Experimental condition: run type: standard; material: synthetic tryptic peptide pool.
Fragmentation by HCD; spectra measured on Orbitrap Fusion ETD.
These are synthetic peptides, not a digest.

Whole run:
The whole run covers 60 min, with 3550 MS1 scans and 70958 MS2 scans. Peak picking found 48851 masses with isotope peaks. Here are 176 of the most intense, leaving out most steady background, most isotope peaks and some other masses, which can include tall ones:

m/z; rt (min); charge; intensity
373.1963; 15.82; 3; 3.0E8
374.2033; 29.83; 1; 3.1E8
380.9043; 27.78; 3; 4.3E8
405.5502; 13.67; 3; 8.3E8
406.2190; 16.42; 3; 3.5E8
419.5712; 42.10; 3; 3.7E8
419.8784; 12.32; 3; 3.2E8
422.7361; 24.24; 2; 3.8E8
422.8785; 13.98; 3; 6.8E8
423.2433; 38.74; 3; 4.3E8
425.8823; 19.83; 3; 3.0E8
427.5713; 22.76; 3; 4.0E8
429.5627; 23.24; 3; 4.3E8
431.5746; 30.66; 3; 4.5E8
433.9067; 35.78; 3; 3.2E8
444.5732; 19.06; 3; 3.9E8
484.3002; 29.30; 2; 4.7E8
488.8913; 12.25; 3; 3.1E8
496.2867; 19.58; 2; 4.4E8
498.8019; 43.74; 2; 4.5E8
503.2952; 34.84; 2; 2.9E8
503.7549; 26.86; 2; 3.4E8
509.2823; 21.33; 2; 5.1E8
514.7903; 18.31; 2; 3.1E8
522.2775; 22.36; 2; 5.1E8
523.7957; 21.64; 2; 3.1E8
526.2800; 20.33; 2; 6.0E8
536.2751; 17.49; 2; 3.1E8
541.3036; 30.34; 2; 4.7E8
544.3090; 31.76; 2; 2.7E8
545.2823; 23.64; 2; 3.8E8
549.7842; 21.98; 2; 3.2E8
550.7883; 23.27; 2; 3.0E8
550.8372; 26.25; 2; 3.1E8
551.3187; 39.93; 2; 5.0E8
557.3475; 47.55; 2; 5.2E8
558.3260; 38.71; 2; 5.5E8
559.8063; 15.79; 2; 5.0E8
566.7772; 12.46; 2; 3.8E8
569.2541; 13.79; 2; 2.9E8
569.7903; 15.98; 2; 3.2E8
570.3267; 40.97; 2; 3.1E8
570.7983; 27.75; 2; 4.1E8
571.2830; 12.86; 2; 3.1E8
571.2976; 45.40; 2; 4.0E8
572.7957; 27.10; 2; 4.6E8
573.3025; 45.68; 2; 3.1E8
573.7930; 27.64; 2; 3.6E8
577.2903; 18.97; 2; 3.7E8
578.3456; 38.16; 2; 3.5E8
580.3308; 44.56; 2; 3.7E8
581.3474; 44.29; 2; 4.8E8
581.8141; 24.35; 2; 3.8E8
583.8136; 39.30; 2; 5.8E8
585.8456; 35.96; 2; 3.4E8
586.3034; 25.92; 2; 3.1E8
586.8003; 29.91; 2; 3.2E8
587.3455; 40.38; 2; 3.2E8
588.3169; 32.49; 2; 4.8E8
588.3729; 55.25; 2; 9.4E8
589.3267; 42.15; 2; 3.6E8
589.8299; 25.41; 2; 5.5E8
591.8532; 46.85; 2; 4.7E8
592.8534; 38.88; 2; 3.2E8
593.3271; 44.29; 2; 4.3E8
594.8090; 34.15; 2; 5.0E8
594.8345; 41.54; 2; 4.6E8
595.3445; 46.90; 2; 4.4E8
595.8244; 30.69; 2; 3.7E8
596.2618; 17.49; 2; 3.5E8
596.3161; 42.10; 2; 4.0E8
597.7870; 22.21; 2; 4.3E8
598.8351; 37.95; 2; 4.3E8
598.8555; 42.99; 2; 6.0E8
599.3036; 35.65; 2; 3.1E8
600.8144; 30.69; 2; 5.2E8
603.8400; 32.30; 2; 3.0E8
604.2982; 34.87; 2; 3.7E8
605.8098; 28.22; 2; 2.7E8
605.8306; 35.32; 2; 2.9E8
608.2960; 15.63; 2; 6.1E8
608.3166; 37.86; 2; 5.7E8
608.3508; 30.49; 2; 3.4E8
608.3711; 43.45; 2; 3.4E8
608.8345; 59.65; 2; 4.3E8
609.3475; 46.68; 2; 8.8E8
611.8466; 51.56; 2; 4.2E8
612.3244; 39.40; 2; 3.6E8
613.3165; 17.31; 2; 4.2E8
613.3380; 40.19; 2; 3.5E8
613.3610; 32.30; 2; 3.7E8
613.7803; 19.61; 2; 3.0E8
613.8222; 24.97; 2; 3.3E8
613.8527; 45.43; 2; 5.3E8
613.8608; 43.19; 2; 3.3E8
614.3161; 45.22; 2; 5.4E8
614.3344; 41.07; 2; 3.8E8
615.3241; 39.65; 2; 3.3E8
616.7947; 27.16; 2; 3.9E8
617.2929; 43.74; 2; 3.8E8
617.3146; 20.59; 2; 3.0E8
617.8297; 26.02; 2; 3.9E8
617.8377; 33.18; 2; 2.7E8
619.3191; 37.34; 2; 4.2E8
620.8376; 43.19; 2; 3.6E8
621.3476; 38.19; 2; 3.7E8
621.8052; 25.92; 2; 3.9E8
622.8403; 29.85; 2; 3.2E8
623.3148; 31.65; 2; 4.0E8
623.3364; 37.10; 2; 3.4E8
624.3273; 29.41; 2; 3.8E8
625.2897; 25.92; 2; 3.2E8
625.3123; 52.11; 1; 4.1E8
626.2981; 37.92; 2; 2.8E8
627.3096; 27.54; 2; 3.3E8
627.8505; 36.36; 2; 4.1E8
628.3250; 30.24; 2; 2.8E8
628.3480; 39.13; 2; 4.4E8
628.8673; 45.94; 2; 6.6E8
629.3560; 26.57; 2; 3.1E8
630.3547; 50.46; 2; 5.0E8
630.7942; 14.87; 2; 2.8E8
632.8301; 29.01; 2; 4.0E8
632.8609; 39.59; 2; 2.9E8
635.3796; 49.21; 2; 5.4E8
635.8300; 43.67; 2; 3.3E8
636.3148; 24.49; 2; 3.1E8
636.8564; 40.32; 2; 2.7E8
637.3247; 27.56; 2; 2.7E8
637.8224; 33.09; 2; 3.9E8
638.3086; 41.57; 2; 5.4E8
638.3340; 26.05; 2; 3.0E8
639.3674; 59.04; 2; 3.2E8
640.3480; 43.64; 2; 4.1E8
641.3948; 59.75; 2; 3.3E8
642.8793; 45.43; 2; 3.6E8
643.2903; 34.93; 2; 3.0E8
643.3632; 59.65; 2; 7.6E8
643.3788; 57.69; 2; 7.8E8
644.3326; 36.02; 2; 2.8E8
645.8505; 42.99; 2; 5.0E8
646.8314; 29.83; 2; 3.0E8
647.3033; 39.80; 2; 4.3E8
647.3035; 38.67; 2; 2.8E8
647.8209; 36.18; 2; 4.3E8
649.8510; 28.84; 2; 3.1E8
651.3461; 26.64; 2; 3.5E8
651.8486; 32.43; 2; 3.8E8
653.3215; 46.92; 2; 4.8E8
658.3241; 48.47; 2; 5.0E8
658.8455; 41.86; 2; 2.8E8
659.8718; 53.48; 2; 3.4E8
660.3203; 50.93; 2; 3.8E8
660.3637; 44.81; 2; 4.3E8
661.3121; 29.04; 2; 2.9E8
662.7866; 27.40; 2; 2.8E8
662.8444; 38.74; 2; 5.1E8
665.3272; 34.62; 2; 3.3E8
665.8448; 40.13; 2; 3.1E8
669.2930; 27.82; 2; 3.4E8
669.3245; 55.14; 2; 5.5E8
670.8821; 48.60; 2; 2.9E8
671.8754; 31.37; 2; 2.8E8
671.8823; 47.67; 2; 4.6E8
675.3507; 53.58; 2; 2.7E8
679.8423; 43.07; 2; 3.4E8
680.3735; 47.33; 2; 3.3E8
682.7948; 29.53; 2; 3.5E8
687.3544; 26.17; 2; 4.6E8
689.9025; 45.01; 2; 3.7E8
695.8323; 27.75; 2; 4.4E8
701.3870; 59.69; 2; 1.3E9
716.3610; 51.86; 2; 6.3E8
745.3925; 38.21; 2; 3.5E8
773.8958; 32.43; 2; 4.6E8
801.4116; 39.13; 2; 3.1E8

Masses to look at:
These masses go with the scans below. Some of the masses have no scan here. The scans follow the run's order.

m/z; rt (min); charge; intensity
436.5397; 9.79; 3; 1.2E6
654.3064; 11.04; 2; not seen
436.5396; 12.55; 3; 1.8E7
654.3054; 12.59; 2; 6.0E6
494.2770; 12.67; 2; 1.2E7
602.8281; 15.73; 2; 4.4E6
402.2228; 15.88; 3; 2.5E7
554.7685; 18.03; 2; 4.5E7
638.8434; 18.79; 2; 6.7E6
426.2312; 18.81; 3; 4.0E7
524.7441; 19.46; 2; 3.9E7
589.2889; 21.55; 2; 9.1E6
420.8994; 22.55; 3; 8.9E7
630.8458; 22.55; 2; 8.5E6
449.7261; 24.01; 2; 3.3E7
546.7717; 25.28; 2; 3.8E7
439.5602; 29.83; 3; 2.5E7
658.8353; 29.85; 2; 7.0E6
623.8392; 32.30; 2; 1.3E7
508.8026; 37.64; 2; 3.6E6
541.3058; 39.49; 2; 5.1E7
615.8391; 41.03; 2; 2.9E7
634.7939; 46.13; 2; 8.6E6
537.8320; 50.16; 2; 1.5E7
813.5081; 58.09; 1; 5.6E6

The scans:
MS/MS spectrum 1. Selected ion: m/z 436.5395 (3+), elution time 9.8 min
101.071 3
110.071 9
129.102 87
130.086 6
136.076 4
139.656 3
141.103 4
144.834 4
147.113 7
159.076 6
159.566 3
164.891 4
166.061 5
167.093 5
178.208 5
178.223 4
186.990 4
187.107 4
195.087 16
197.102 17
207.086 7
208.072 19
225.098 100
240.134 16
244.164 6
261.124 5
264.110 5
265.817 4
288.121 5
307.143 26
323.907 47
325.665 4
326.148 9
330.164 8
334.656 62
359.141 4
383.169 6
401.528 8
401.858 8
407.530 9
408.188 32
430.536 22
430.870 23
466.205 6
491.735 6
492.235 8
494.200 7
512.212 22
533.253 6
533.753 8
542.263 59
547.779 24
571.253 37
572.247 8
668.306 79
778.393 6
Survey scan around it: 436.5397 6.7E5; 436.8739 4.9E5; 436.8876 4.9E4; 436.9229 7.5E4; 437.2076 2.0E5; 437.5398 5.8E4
Proposed peptides: {"SHTGEKPYTC(+57.02)K": "99%"}
Peak labels: imm H (110.071), y1-H2O (129.102), y1-NH3 (130.086), imm Y (136.076), y1 (147.113), int TG (159.076), a2 (197.102), b2-H2O (207.086), b2 (225.098), int PY (261.124), int TGE (288.121), y2 (307.143), b3 (326.148), y5(2+) (334.656), b4 (383.169), y10(3+) (407.530), y3 (408.188), prec-H2O(3+) (430.536), prec-NH3(3+) (430.870), y8(2+) (491.735), b9-H2O(2+) (492.235), b5-H2O (494.200), b5 (512.212), y9-H2O(2+) (533.253), y9-NH3(2+) (533.753), y9(2+) (542.263), y4 (571.253), b10-H2O(2+) (572.247), y5 (668.306), y6-H2O (778.393)

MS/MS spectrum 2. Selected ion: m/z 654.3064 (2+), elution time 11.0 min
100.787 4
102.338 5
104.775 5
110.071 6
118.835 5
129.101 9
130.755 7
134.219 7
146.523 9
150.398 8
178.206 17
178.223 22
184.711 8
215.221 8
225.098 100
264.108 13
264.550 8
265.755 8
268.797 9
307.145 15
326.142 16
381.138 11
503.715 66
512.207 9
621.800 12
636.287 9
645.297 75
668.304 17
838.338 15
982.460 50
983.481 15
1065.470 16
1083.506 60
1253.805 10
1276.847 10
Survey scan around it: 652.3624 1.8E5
Same neutral mass as scan 1, at another charge. The peaks in common include that scan's b2, b3, b5, y2 and y5.
Proposed peptides: {"SHTGEKPYTC(+57.02)K": "99%"}
Peak labels: imm H (110.071), y1-H2O (129.101), b2 (225.098), y2 (307.145), b3 (326.142), b5 (512.207), prec-H2O(2+) (645.297), y5 (668.304), y8 (982.460), y9 (1083.506)

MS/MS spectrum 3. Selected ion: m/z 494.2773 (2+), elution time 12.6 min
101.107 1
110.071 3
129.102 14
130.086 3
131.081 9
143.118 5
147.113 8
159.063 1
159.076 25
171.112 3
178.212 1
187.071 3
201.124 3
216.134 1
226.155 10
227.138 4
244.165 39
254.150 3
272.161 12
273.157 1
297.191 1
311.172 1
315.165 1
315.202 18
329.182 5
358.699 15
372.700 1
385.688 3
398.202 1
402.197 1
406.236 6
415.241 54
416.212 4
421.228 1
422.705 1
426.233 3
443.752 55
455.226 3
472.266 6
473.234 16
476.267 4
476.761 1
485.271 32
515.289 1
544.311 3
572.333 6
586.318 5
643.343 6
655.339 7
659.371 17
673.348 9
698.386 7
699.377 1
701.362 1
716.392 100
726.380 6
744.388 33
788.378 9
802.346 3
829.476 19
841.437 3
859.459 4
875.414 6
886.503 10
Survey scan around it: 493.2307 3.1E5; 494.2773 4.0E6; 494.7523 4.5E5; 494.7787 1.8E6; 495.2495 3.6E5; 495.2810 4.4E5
Proposed peptides: {"TGLGSKEAPK": "99%"}
Peak labels: imm K (101.107), y1-H2O (129.102), y1-NH3 (130.086), a2 (131.081), int GL-CO (143.118), y1 (147.113), b2 (159.076), int GL (171.112), int SK (216.134), y2-H2O (226.155), y2-NH3 (227.138), y2 (244.165), b3-H2O (254.150), b3 (272.161), int GSK (273.157), y3-H2O (297.191), b4-H2O (311.172), int GLGS (315.165), y3 (315.202), b4 (329.182), y7(2+) (358.699), b8(2+) (372.700), b5-H2O (398.202), int GSKE (402.197), y8-H2O(2+) (406.236), y8(2+) (415.241), b5 (416.212), b9(2+) (421.228), y4-H2O (426.233), y9(2+) (443.752), prec-H2O(2+) (485.271), b6 (544.311), y5 (572.333), b7-H2O (655.339), y6 (659.371), b7 (673.348), y7-H2O (698.386), y7 (716.392), b8-H2O (726.380), b8 (744.388), y8 (829.476), b9 (841.437), y9 (886.503)

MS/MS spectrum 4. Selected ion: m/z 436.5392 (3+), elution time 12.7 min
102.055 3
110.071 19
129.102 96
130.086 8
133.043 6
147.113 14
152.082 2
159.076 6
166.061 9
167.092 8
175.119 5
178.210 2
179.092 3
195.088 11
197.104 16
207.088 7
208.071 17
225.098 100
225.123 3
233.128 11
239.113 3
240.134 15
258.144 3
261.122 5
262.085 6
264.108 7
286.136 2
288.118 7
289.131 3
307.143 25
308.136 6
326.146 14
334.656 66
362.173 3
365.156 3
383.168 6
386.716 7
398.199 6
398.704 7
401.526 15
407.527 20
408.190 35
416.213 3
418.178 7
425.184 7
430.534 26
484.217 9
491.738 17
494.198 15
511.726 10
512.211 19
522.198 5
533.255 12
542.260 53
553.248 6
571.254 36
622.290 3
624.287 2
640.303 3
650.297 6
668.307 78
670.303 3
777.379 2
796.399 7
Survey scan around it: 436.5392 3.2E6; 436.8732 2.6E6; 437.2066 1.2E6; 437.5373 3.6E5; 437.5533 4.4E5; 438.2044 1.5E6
Same precursor as scan 1, but 3 min later. Recurring here: scan 1's y2, y3, y4, y5, y5(2+), y8(2+), y9(2+) and y10(3+).
Proposed peptides: {"SHTGEKPYTC(+57.02)K": "99%"}
Peak labels: imm E (102.055), imm H (110.071), y1-H2O (129.102), y1-NH3 (130.086), imm C(cam) (133.043), y1 (147.113), int TG (159.076), a2 (197.104), b2-H2O (207.088), b2 (225.098), int PY-CO (233.128), int HT (239.113), int EK-H2O (240.134), int EK (258.144), int PY (261.122), int TC(+57.02) (262.085), int TGE (288.118), y2-H2O (289.131), y2 (307.143), b3-H2O (308.136), b3 (326.146), y5(2+) (334.656), int PYT (362.173), b4-H2O (365.156), b4 (383.168), y6(2+) (398.704), y10(3+) (407.527), y3 (408.190), int TGEK (416.213), int HTGE (425.184), prec-H2O(3+) (430.534), a5 (484.217), y8(2+) (491.738), b5-H2O (494.198), b5 (512.211), int PYTC(+57.02) (522.198), y9-H2O(2+) (533.255), y9(2+) (542.260), y4-H2O (553.248), y4 (571.254), b6-H2O (622.290), b6 (640.303), y5-H2O (650.297), y5 (668.307), y6 (796.399)

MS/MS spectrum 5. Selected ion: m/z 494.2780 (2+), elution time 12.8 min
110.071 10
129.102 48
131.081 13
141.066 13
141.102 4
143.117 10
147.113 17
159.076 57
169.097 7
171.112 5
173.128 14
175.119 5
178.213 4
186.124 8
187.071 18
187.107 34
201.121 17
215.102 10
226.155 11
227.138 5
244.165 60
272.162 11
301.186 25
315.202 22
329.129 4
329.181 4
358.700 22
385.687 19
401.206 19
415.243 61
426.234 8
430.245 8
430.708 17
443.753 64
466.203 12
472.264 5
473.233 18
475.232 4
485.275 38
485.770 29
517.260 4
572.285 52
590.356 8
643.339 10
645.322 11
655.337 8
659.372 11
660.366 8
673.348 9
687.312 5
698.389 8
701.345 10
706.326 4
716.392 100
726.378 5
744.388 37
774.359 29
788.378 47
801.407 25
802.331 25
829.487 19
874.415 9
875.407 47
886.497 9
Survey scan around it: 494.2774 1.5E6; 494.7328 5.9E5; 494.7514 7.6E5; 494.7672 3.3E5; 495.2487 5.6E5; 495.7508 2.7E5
Same precursor as scan 3 and at about the same time. Recurring here: scan 3's y2, y3, y6, y7, y7(2+), y8(2+), y9 and y9(2+).
Proposed peptides: {"TGLGSKEAPK": "99%"}
Peak labels: y1-H2O (129.102), a2 (131.081), b2-H2O (141.066), int AP-CO (141.102), int GL-CO (143.117), y1 (147.113), b2 (159.076), int AP (169.097), int GL (171.112), y2-H2O (226.155), y2-NH3 (227.138), y2 (244.165), b3 (272.162), a4 (301.186), y3 (315.202), b4 (329.181), y7(2+) (358.700), y8(2+) (415.243), y4-H2O (426.234), y9(2+) (443.753), prec-H2O(2+) (485.275), prec-H2O(2+) 13C (485.770), b7-H2O (655.337), y6 (659.372), y6 13C (660.366), b7 (673.348), y7-H2O (698.389), y7 (716.392), b8-H2O (726.378), b8 (744.388), y9 (886.497)

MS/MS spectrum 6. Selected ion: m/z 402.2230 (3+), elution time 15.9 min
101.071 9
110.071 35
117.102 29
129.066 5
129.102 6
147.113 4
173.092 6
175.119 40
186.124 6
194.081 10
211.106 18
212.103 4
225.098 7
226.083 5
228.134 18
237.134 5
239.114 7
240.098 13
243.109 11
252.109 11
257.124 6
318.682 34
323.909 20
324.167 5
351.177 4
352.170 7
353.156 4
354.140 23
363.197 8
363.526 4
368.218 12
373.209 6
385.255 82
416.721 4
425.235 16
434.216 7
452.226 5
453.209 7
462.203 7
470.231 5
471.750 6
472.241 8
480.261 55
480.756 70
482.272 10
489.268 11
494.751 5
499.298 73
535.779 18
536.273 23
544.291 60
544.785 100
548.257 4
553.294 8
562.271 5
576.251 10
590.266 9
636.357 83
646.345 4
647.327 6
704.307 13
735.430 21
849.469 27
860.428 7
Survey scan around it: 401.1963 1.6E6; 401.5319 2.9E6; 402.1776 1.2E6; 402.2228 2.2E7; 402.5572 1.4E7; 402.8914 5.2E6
Proposed peptides: {"VQQNVHNPIR": "99%"}
Peak labels: imm Q (101.071), imm H (110.071), y1 (175.119), b2-NH3 (211.106), int NP (212.103), b2 (228.134), int VH (237.134), int QN (243.109), int HN (252.109), int QQ (257.124), y5(2+) (318.682), int NVH (351.177), y6(2+) (368.218), y3 (385.255), y7-NH3(2+) (416.721), y7(2+) (425.235), b4-H2O (452.226), b4-NH3 (453.209), b4 (470.231), y8-NH3(2+) (480.756), y4-NH3 (482.272), y8(2+) (489.268), y4 (499.298), y9-NH3(2+) (544.785), y9(2+) (553.294), y5 (636.357), y6 (735.430), y7 (849.469)

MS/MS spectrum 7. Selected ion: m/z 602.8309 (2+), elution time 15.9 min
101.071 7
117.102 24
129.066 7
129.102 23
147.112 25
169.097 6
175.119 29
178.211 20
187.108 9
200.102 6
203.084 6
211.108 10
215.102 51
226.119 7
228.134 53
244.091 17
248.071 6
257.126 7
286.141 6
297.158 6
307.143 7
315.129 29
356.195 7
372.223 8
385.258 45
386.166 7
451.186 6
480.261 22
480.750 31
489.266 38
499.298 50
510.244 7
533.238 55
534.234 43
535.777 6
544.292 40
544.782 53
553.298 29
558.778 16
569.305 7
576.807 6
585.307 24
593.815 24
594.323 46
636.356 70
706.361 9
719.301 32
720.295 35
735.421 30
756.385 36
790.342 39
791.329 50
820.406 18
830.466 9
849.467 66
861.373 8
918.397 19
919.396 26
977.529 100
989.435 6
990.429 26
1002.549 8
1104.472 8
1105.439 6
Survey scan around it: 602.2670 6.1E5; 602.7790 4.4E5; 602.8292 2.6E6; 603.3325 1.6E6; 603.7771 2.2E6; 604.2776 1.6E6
Same neutral mass as scan 6, at another charge and at about the same time. Shared peaks include scan 6's y1, y3, y4, y5, y6, y7, y8(2+) and y9(2+).
Proposed peptides: {"VQQNVHNPIR": "99%"}
Peak labels: imm Q (101.071), y1 (175.119), b2-NH3 (211.108), b2 (228.134), int QQ (257.126), b3 (356.195), y3 (385.258), y8-NH3(2+) (480.750), y8(2+) (489.266), y4 (499.298), y9-NH3(2+) (544.782), y9(2+) (553.298), b5 (569.305), prec-NH3(2+) (594.323), y5 (636.356), b6 (706.361), y6 (735.421), b7 (820.406), y7 (849.467), y8 (977.529)

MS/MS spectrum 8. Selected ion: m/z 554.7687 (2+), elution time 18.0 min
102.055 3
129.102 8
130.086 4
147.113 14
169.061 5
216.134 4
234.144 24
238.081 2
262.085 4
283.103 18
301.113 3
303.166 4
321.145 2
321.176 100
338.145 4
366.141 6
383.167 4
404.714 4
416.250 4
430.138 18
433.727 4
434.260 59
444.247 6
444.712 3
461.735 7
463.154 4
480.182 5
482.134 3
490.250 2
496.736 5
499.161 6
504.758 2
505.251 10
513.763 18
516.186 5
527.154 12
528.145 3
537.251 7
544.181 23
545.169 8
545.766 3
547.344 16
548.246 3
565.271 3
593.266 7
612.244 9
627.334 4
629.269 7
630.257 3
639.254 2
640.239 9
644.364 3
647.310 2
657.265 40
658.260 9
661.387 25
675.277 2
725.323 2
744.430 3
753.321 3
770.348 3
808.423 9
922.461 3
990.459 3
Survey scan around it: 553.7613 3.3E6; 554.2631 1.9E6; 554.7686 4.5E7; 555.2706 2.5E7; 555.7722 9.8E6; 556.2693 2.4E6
Proposed peptides: {"EGNM(+15.99)NIISSK": "99%"}
Peak labels: a1 (102.055), y1-H2O (129.102), y1-NH3 (130.086), y1 (147.113), b2-H2O (169.061), y2-H2O (216.134), y2 (234.144), int NM(+15.99) (262.085), b3-H2O (283.103), b3 (301.113), y3-H2O (303.166), y3 (321.176), y7(2+) (404.714), y4-H2O (416.250), b4-H2O (430.138), y4 (434.260), y8(2+) (461.735), y9(2+) (490.250), b5-H2O (544.181), b5-NH3 (545.169), prec-H2O(2+) (545.766), y5 (547.344), y6-NH3 (644.364), b6-H2O (657.265), b6-H2O 13C (658.260), y6 (661.387), b6 (675.277), y7-CH4SO (744.430), b7-H2O (770.348), y7 (808.423), y8 (922.461)

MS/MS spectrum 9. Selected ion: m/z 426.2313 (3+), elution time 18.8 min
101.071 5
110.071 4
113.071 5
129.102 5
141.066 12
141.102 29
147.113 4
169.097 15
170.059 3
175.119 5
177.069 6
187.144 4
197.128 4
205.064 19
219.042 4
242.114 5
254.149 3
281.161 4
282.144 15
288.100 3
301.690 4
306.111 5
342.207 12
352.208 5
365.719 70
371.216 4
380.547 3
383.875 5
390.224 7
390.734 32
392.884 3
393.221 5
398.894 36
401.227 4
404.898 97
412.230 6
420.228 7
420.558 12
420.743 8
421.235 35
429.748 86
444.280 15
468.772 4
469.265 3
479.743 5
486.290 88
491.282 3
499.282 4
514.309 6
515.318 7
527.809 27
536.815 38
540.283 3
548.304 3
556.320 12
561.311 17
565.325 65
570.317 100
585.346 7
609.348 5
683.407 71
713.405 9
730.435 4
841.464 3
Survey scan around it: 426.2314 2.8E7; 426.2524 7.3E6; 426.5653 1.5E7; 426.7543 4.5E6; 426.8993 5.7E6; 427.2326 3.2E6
Proposed peptides: {"M(+15.99)GTLQGAALRSR": "99%"}
Peak labels: imm Q (101.071), b2-CH4SO (141.066), y1 (175.119), a2 (177.069), b2 (205.064), b3-CH4SO (242.114), b3-H2O (288.100), y5(2+) (301.690), b3 (306.111), y7(2+) (365.719), y3-NH3 (401.227), prec-CH4SO(3+) (404.898), prec-H2O(3+) (420.228), prec-NH3(3+) (420.558), y8-H2O(2+) (420.743), y8-NH3(2+) (421.235), y8(2+) (429.748), y9(2+) (486.290), y4-NH3 (514.309), y10-H2O(2+) (527.809), y10(2+) (536.815), b6-CH4SO (540.283), y11-H2O(2+) (556.320), y11(2+) (565.325), y5-NH3 (585.346), y7-NH3 (713.405), y7 (730.435), y8-NH3 (841.464)

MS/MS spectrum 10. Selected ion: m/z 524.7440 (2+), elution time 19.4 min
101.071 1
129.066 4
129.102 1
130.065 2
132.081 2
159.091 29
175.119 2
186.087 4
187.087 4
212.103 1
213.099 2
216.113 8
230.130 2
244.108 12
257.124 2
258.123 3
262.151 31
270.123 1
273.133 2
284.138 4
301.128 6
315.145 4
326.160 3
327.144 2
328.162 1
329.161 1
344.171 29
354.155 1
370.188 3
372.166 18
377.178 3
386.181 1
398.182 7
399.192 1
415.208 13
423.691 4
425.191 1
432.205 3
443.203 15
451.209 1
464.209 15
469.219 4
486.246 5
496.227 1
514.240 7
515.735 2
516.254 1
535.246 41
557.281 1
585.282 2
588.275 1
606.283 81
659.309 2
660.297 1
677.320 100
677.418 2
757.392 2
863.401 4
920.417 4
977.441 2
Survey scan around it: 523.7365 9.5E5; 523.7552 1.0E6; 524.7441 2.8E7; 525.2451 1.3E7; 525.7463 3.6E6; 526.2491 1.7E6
Proposed peptides: {"AGGWAAASDSR": "99%"}
Peak labels: a2 (101.071), b2 (129.066), imm W (159.091), y1 (175.119), b3 (186.087), int GW-CO (216.113), int WA-CO (230.130), int GW (244.108), int WA (258.123), y2 (262.151), int GGW (301.128), int GWA (315.145), int WAA (329.161), a4 (344.171), b4-H2O (354.155), b4 (372.166), y3 (377.178), int GWAA (386.181), a5 (415.208), y8-NH3(2+) (423.691), b5-H2O (425.191), y8(2+) (432.205), b5 (443.203), y4 (464.209), a6 (486.246), b6-H2O (496.227), b6 (514.240), prec-H2O(2+) (515.735), y5 (535.246), a7 (557.281), b7 (585.282), y6-H2O (588.275), y6 (606.283), y7-H2O (659.309), y7-NH3 (660.297), y7 (677.320), y8 (863.401), y9 (920.417), y10 (977.441)

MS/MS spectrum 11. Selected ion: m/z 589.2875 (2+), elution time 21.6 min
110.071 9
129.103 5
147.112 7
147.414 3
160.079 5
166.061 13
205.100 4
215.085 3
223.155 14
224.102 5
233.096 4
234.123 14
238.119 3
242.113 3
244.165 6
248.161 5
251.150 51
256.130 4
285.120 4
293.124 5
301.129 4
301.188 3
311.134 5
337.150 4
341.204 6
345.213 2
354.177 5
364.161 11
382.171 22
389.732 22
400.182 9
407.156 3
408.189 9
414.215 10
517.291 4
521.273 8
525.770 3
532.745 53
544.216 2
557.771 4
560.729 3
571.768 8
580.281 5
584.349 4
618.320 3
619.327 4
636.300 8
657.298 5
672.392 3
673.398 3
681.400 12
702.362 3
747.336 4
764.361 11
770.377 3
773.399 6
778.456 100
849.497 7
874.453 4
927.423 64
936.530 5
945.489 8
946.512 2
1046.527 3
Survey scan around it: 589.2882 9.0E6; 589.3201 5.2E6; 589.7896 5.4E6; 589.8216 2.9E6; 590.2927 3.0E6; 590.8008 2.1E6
Proposed peptides: {"LHYQDLC(+57.02)TK": "99%"}
Peak labels: imm H (110.071), y1-H2O (129.103), y1 (147.112), a2 (223.155), y2 (248.161), b2 (251.150), int HY (301.129), int YQD (407.156), y3 (408.189), b3 (414.215), y4 (521.273), y8(2+) (532.745), int HYQD (544.216), prec-H2O(2+) (580.281), y5 (636.300), b5 (657.298), y6-NH3 (747.336), y6 (764.361), b6 (770.377), y7 (927.423)

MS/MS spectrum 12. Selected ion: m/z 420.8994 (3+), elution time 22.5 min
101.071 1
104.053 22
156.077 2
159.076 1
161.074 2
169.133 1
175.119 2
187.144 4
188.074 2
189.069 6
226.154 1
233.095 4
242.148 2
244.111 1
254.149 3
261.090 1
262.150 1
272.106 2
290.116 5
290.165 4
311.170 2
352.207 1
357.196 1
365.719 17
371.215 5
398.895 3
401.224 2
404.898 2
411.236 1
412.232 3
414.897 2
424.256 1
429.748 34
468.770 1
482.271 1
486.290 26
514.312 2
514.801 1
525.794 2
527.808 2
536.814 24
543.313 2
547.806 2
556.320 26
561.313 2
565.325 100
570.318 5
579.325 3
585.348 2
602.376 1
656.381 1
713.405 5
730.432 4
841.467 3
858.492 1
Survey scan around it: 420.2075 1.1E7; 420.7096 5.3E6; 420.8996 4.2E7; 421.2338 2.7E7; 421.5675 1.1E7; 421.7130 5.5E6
Compared with scan 9, this peptide measures about 16.00 Da lighter. Shared peaks include that scan's y1, y7, y7(2+), y8(2+), y9(2+), y10(2+) and y11(2+). Shifted by that mass: scan 9's b2 to 189.069, b3 to 290.116.
Proposed peptides: {"MGTLQGAALRSR": "99%"}
Peak labels: imm Q (101.071), imm M (104.053), int GT (159.076), a2 (161.074), y1 (175.119), b2 (189.069), int LQ (242.148), y2 (262.150), b3-H2O (272.106), b3 (290.116), y7(2+) (365.719), y3-NH3 (401.224), prec-H2O(3+) (414.897), y8(2+) (429.748), y9(2+) (486.290), y4-NH3 (514.312), y10-H2O(2+) (527.808), y10(2+) (536.814), y11-H2O(2+) (556.320), y11(2+) (565.325), y5-NH3 (585.348), y5 (602.376), y6-NH3 (656.381), y7-NH3 (713.405), y7 (730.432), y8-NH3 (841.467), y8 (858.492)

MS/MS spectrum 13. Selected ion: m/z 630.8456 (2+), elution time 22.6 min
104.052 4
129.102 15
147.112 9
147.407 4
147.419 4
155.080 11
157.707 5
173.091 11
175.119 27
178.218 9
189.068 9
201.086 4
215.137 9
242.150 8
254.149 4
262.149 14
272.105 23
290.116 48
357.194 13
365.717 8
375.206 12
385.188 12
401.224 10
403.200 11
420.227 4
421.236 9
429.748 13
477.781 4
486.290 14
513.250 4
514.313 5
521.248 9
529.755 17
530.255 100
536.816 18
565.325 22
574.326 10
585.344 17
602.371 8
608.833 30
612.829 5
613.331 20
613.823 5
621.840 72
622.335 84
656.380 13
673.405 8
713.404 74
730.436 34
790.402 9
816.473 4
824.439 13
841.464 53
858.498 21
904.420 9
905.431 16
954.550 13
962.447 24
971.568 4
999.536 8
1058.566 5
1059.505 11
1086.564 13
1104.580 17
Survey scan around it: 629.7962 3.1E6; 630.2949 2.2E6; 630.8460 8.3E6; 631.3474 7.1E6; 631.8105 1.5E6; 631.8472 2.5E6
The same neutral mass as scan 12, at another charge and at about the same time. The peaks in common include that scan's y5, y7, y7(2+), y8, y8(2+), y9(2+), y10(2+) and y11(2+).
Proposed peptides: {"MGTLQGAALRSR": "99%"}
Peak labels: imm M (104.052), y1 (175.119), b2 (189.068), int TL (215.137), int LQ (242.150), y2 (262.149), b3-H2O (272.105), b3 (290.116), y7(2+) (365.717), a4 (375.206), b4-H2O (385.188), y3-NH3 (401.224), b4 (403.200), y8-NH3(2+) (421.236), y8(2+) (429.748), y9-NH3(2+) (477.781), y9(2+) (486.290), b5-H2O (513.250), y4-NH3 (514.313), y10(2+) (536.816), y11(2+) (565.325), y5-NH3 (585.344), y5 (602.371), prec-H2O(2+) (621.840), prec-NH3(2+) (622.335), y6-NH3 (656.380), y6 (673.405), y7-NH3 (713.404), y7 (730.436), y8-NH3 (841.464), y8 (858.498), y9-NH3 (954.550), y9 (971.568), b10 (999.536), a11 (1058.566), b11 (1086.564)

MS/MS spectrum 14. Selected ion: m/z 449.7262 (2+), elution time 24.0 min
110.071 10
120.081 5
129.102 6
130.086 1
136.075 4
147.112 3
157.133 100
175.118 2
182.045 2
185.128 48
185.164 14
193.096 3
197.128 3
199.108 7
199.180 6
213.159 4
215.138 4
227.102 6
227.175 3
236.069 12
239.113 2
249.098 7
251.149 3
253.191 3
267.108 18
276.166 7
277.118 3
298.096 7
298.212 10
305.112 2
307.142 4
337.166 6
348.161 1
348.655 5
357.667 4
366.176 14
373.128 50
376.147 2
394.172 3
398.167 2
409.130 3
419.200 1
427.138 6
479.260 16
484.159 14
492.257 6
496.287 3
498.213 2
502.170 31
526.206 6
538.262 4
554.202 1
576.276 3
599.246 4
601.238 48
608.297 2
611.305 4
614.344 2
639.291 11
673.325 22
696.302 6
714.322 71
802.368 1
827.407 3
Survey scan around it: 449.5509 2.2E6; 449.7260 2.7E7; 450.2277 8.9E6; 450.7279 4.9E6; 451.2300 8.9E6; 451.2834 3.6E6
Proposed peptides: {"ALLVEHC(+57.02)G": "99%"}
Peak labels: imm H (110.071), a2 (157.133), b2 (185.128), int LV-CO (185.164), int LL-CO (199.180), int LV (213.159), int LL (227.175), y2 (236.069), int EH-CO (239.113), int EH-H2O (249.098), int EH (267.108), int HC(+57.02) (298.096), b3 (298.212), int VEH-H2O (348.161), y6(2+) (357.667), int VEH (366.176), y3 (373.128), int EHC(+57.02)-H2O (409.130), int EHC(+57.02) (427.138), int LVEH (479.260), y4-H2O (484.159), y4 (502.170), int VEHC(+57.02) (526.206), y5 (601.238), y6 (714.322), y7 (827.407)

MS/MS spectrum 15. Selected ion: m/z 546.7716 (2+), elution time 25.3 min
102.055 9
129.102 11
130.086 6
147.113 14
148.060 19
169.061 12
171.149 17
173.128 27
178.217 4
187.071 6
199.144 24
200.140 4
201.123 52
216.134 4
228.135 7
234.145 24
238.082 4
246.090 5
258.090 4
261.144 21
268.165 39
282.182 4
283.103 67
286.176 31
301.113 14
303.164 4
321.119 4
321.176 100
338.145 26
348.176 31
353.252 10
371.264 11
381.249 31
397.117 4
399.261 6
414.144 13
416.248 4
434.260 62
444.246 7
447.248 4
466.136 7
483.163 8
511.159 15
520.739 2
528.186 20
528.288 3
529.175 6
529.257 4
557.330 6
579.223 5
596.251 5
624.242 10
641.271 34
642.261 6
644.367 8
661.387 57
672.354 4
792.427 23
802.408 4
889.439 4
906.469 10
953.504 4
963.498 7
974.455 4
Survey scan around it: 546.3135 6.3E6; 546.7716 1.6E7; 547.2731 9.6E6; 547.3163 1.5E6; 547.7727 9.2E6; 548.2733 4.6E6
Compared with scan 8, this peptide measures about 15.99 Da lighter. Shared peaks include that scan's b3, y1, y2, y3, y4 and y6. Shifted by that mass: scan 8's y7 to 792.427, y8 to 906.469.
Proposed peptides: {"EGNMNIISSK": "99%"}
Peak labels: a1 (102.055), y1-H2O (129.102), y1-NH3 (130.086), y1 (147.113), b2-H2O (169.061), int IS-CO (173.128), b2 (187.071), int NI-CO (200.140), int IS (201.123), y2-H2O (216.134), int NI (228.135), y2 (234.145), int NM (246.090), b3-H2O (283.103), b3 (301.113), y3-H2O (303.164), y3 (321.176), b4-H2O (414.144), y4-H2O (416.248), y4 (434.260), b5-H2O (528.186), b5-NH3 (529.175), b6-H2O (641.271), y6-NH3 (644.367), y6 (661.387), y7 (792.427), y8-NH3 (889.439), y8 (906.469), y9 (963.498)

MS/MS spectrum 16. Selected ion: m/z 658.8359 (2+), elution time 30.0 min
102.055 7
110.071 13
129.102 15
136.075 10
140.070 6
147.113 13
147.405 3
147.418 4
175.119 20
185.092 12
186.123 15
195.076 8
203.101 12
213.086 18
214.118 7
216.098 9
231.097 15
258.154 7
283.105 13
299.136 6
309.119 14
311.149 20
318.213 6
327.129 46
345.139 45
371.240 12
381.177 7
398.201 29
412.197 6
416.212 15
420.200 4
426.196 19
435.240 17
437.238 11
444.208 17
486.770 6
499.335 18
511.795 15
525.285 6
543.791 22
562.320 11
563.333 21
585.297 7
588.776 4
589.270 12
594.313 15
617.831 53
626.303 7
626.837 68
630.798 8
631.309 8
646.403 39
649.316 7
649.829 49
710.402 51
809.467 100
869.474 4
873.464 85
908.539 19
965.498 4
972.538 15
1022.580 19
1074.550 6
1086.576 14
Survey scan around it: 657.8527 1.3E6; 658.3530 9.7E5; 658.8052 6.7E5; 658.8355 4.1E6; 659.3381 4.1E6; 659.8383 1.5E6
Proposed peptides: {"ETNVYFKLM(+15.99)R": "99%"}
Peak labels: a1 (102.055), imm Y (136.075), y1 (175.119), int NV-CO (186.123), a2 (203.101), b2-H2O (213.086), int NV (214.118), int TN (216.098), b2 (231.097), y2-CH4SO (258.154), b3-H2O (327.129), b3 (345.139), y3-CH4SO (371.240), a4 (416.212), b4-H2O (426.196), y3 (435.240), y6(2+) (437.238), b4 (444.208), y7(2+) (486.770), y4-CH4SO (499.335), y8-CH4SO(2+) (511.795), y8(2+) (543.791), y9-CH4SO(2+) (562.320), y4 (563.333), y9(2+) (594.313), prec-CH4SO(2+) (626.837), y5-CH4SO (646.403), prec-H2O(2+) (649.829), y5 (710.402), y6-CH4SO (809.467), y6 (873.464), y7-CH4SO (908.539), y7 (972.538), y8-CH4SO (1022.580), y8 (1086.576)

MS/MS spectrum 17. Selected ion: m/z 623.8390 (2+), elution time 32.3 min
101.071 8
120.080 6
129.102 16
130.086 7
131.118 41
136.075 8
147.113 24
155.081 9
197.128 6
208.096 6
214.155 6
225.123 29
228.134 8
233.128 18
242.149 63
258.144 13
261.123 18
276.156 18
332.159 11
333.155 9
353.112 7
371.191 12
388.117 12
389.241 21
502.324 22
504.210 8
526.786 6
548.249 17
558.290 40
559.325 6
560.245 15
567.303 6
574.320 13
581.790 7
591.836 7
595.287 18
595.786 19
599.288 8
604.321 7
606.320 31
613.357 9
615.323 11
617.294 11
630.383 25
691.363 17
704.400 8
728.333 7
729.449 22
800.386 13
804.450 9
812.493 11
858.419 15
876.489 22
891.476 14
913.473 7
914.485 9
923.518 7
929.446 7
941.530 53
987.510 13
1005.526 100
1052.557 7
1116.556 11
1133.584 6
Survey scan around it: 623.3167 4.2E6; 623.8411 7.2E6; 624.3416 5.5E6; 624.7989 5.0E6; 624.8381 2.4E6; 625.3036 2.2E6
Proposed peptides: {"LQEM(+15.99)VQLLEK": "99%"}
Peak labels: imm Q (101.071), y1-H2O (129.102), y1-NH3 (130.086), y1 (147.113), a2 (214.155), b2-NH3 (225.123), int VQ (228.134), b2 (242.149), y2-H2O (258.144), y2 (276.156), b3 (371.191), y3 (389.241), y4 (502.324), int QEM(+15.99)V (504.210), y9-H2O(2+) (558.290), y9(2+) (567.303), prec-CH4SO(2+) (591.836), b5-H2O (599.288), y5-NH3 (613.357), prec-NH3(2+) (615.323), b5 (617.294), y5 (630.383), b6-NH3 (728.333), y6 (729.449), y7-CH4SO (812.493), y7 (876.489), y8-CH4SO (941.530), y8-H2O (987.510), y8 (1005.526), y9-NH3 (1116.556), y9 (1133.584)

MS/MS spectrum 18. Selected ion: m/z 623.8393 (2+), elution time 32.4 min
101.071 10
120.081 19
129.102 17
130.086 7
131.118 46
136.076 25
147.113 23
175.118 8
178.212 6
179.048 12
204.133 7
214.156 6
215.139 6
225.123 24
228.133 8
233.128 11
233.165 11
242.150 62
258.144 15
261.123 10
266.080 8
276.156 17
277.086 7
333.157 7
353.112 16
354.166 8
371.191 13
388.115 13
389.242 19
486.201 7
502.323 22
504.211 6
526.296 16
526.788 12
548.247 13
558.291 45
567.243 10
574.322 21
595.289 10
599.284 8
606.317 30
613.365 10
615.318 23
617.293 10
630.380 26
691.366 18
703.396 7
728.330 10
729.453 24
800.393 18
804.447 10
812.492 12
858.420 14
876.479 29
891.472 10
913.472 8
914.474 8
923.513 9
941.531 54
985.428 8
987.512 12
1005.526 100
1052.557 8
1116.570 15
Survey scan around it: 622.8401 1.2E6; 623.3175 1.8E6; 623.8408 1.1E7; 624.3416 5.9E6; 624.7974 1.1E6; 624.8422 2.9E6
Same precursor as scan 17 and at about the same time. Recurring here: that scan's y1, y2, y3, y4, y5, y6, y7 and y8.
Proposed peptides: {"LQEM(+15.99)VQLLEK": "99%"}
Peak labels: imm Q (101.071), y1-H2O (129.102), y1-NH3 (130.086), y1 (147.113), a2 (214.156), b2-NH3 (225.123), int VQ (228.133), b2 (242.150), y2-H2O (258.144), y2 (276.156), int EM(+15.99) (277.086), b3-NH3 (354.166), b3 (371.191), y3 (389.242), y4 (502.323), int QEM(+15.99)V (504.211), y9-H2O(2+) (558.291), b5-H2O (599.284), y5-NH3 (613.365), prec-NH3(2+) (615.318), b5 (617.293), y5 (630.380), b6-NH3 (728.330), y6 (729.453), y7-CH4SO (812.492), y7 (876.479), y8-CH4SO (941.531), y8-H2O (987.512), y8 (1005.526), y9-NH3 (1116.570)

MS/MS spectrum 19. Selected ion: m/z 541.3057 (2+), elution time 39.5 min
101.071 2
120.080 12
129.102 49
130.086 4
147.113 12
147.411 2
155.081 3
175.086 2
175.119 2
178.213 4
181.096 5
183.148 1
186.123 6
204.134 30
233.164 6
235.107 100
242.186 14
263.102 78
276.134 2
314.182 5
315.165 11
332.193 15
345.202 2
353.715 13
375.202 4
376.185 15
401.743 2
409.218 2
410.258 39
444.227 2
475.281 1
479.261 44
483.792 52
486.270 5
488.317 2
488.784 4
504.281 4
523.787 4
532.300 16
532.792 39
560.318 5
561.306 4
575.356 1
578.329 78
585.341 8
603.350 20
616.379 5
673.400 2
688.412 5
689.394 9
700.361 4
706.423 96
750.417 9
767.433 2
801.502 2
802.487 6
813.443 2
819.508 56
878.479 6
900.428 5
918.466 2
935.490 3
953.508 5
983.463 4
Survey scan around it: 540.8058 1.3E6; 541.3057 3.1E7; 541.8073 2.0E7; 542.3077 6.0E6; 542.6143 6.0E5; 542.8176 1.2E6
Proposed peptides: {"DFLKVFQGK": "99%"}
Peak labels: imm Q (101.071), imm F (120.080), y1-H2O (129.102), y1-NH3 (130.086), y1 (147.113), y2-H2O (186.123), y2 (204.134), a2 (235.107), int LK (242.186), b2 (263.102), int FQ (276.134), y3-H2O (314.182), y3-NH3 (315.165), y3 (332.193), y6-NH3(2+) (345.202), y6(2+) (353.715), int VFQ (375.202), b3 (376.185), y7-NH3(2+) (401.743), y7(2+) (410.258), y8-NH3(2+) (475.281), y4 (479.261), y8(2+) (483.792), b4-H2O (486.270), int FLKV (488.317), b4 (504.281), prec-H2O(2+) (532.300), prec-NH3(2+) (532.792), y5-NH3 (561.306), a5 (575.356), y5 (578.329), b5-H2O (585.341), b5 (603.350), y6-NH3 (689.394), y6 (706.423), b6 (750.417), y7-NH3 (802.487), y7 (819.508), b7 (878.479), b8-NH3 (918.466), b8 (935.490)

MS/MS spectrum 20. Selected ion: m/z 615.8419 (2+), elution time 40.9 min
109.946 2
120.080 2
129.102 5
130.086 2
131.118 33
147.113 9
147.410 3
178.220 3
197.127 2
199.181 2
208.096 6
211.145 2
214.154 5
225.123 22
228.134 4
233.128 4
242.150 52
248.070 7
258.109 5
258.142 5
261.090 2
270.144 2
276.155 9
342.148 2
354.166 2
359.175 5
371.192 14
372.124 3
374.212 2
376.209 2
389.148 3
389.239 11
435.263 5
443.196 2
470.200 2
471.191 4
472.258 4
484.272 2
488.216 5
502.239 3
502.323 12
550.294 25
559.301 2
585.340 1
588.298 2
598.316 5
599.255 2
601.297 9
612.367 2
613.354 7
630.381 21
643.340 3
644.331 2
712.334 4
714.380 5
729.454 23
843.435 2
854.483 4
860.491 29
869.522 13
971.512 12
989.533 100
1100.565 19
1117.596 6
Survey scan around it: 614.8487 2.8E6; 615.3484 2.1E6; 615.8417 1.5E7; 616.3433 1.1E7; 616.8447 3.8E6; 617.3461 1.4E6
Relative to scan 17, this peptide measures about 15.99 Da lighter. Shared peaks include that scan's b2, b3, y1, y2, y3, y4, y5 and y6. Moved by the same mass, divided by the ion's charge: that scan's b5 to 601.297, y7 to 860.491, y8 to 989.533, y9 to 1117.596, y9(2+) to 559.301.
Proposed peptides: {"LQEMVQLLEK": "99%"}
Peak labels: y1-H2O (129.102), y1-NH3 (130.086), y1 (147.113), a2 (214.154), b2-NH3 (225.123), int VQ (228.134), b2 (242.150), int QE (258.109), y2-H2O (258.142), int EM (261.090), y2 (276.155), b3-NH3 (354.166), int MVQ (359.175), b3 (371.192), int QEM (389.148), y3 (389.239), int MVQL (472.258), int QLLE (484.272), int QEMV (488.216), y4 (502.323), y9-H2O(2+) (550.294), y9(2+) (559.301), b5 (601.297), y5-H2O (612.367), y5-NH3 (613.354), y5 (630.381), b6-NH3 (712.334), y6 (729.454), y7 (860.491), y8 (989.533), y9-NH3 (1100.565), y9 (1117.596)

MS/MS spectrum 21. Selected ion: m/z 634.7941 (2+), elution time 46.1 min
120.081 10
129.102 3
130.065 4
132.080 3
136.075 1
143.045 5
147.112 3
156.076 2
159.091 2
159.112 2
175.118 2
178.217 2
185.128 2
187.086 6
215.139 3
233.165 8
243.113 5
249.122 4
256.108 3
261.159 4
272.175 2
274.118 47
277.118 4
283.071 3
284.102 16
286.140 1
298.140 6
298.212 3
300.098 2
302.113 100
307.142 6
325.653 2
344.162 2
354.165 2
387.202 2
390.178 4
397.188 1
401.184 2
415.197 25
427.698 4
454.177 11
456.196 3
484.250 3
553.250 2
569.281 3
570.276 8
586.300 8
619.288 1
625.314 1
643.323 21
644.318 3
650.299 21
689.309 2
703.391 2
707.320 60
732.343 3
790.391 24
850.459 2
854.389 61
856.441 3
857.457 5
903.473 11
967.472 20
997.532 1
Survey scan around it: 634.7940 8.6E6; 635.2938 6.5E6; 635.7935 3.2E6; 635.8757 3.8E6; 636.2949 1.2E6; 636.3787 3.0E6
Proposed peptides: {"DWLFGPVM(+15.99)C(+57.02)K": "99%"}
Peak labels: imm F (120.081), y1-H2O (129.102), y1 (147.112), imm W (159.091), int LF-CO (233.165), int LF (261.159), a2 (274.118), b2-H2O (284.102), b2 (302.113), y2 (307.142), y5(2+) (325.653), int PVM(+15.99) (344.162), y6(2+) (354.165), a3 (387.202), y3-CH4SO (390.178), b3-H2O (397.188), int GPVM(+15.99) (401.184), b3 (415.197), y7(2+) (427.698), y3 (454.177), y4 (553.250), y5-CH4SO (586.300), b5 (619.288), y6-CH4SO (643.323), y6-CH4SO 13C (644.318), y5 (650.299), y6 (707.320), y7-CH4SO (790.391), y7 (854.389), y8-CH4SO (903.473), y8 (967.472)

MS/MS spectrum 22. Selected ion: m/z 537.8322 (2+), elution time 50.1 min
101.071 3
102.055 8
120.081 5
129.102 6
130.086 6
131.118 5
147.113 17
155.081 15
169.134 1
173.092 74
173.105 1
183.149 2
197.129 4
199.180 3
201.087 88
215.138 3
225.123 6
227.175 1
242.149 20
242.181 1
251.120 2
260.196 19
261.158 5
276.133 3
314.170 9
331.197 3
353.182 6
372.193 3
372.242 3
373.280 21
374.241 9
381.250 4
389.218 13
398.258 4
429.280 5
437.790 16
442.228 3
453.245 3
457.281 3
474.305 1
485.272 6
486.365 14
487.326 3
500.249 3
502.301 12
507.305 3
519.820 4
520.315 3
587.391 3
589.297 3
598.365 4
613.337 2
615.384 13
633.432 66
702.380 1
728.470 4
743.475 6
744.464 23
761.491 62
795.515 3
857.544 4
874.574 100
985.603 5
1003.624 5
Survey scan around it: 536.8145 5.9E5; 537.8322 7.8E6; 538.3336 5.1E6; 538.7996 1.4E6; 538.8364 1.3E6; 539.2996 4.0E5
Proposed peptides: no reliable match

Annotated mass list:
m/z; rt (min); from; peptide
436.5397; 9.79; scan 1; SHTGEKPYTC(+57.02)K
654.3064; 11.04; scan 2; SHTGEKPYTC(+57.02)K
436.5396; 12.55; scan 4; SHTGEKPYTC(+57.02)K
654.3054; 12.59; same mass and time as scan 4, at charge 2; SHTGEKPYTC(+57.02)K
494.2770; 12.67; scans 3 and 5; TGLGSKEAPK
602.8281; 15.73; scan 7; VQQNVHNPIR
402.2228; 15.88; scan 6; VQQNVHNPIR
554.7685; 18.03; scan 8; EGNM(+15.99)NIISSK
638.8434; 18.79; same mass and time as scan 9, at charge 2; M(+15.99)GTLQGAALRSR
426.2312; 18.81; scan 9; M(+15.99)GTLQGAALRSR
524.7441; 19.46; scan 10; AGGWAAASDSR
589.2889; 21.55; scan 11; LHYQDLC(+57.02)TK
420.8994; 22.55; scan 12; MGTLQGAALRSR
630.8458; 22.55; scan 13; MGTLQGAALRSR
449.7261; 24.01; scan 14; ALLVEHC(+57.02)G
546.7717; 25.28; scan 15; EGNMNIISSK
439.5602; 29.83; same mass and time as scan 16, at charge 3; ETNVYFKLM(+15.99)R
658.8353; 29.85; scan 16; ETNVYFKLM(+15.99)R
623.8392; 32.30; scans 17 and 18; LQEM(+15.99)VQLLEK
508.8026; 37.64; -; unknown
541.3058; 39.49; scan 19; DFLKVFQGK
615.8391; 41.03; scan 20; LQEMVQLLEK
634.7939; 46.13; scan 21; DWLFGPVM(+15.99)C(+57.02)K
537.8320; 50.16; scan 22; unknown
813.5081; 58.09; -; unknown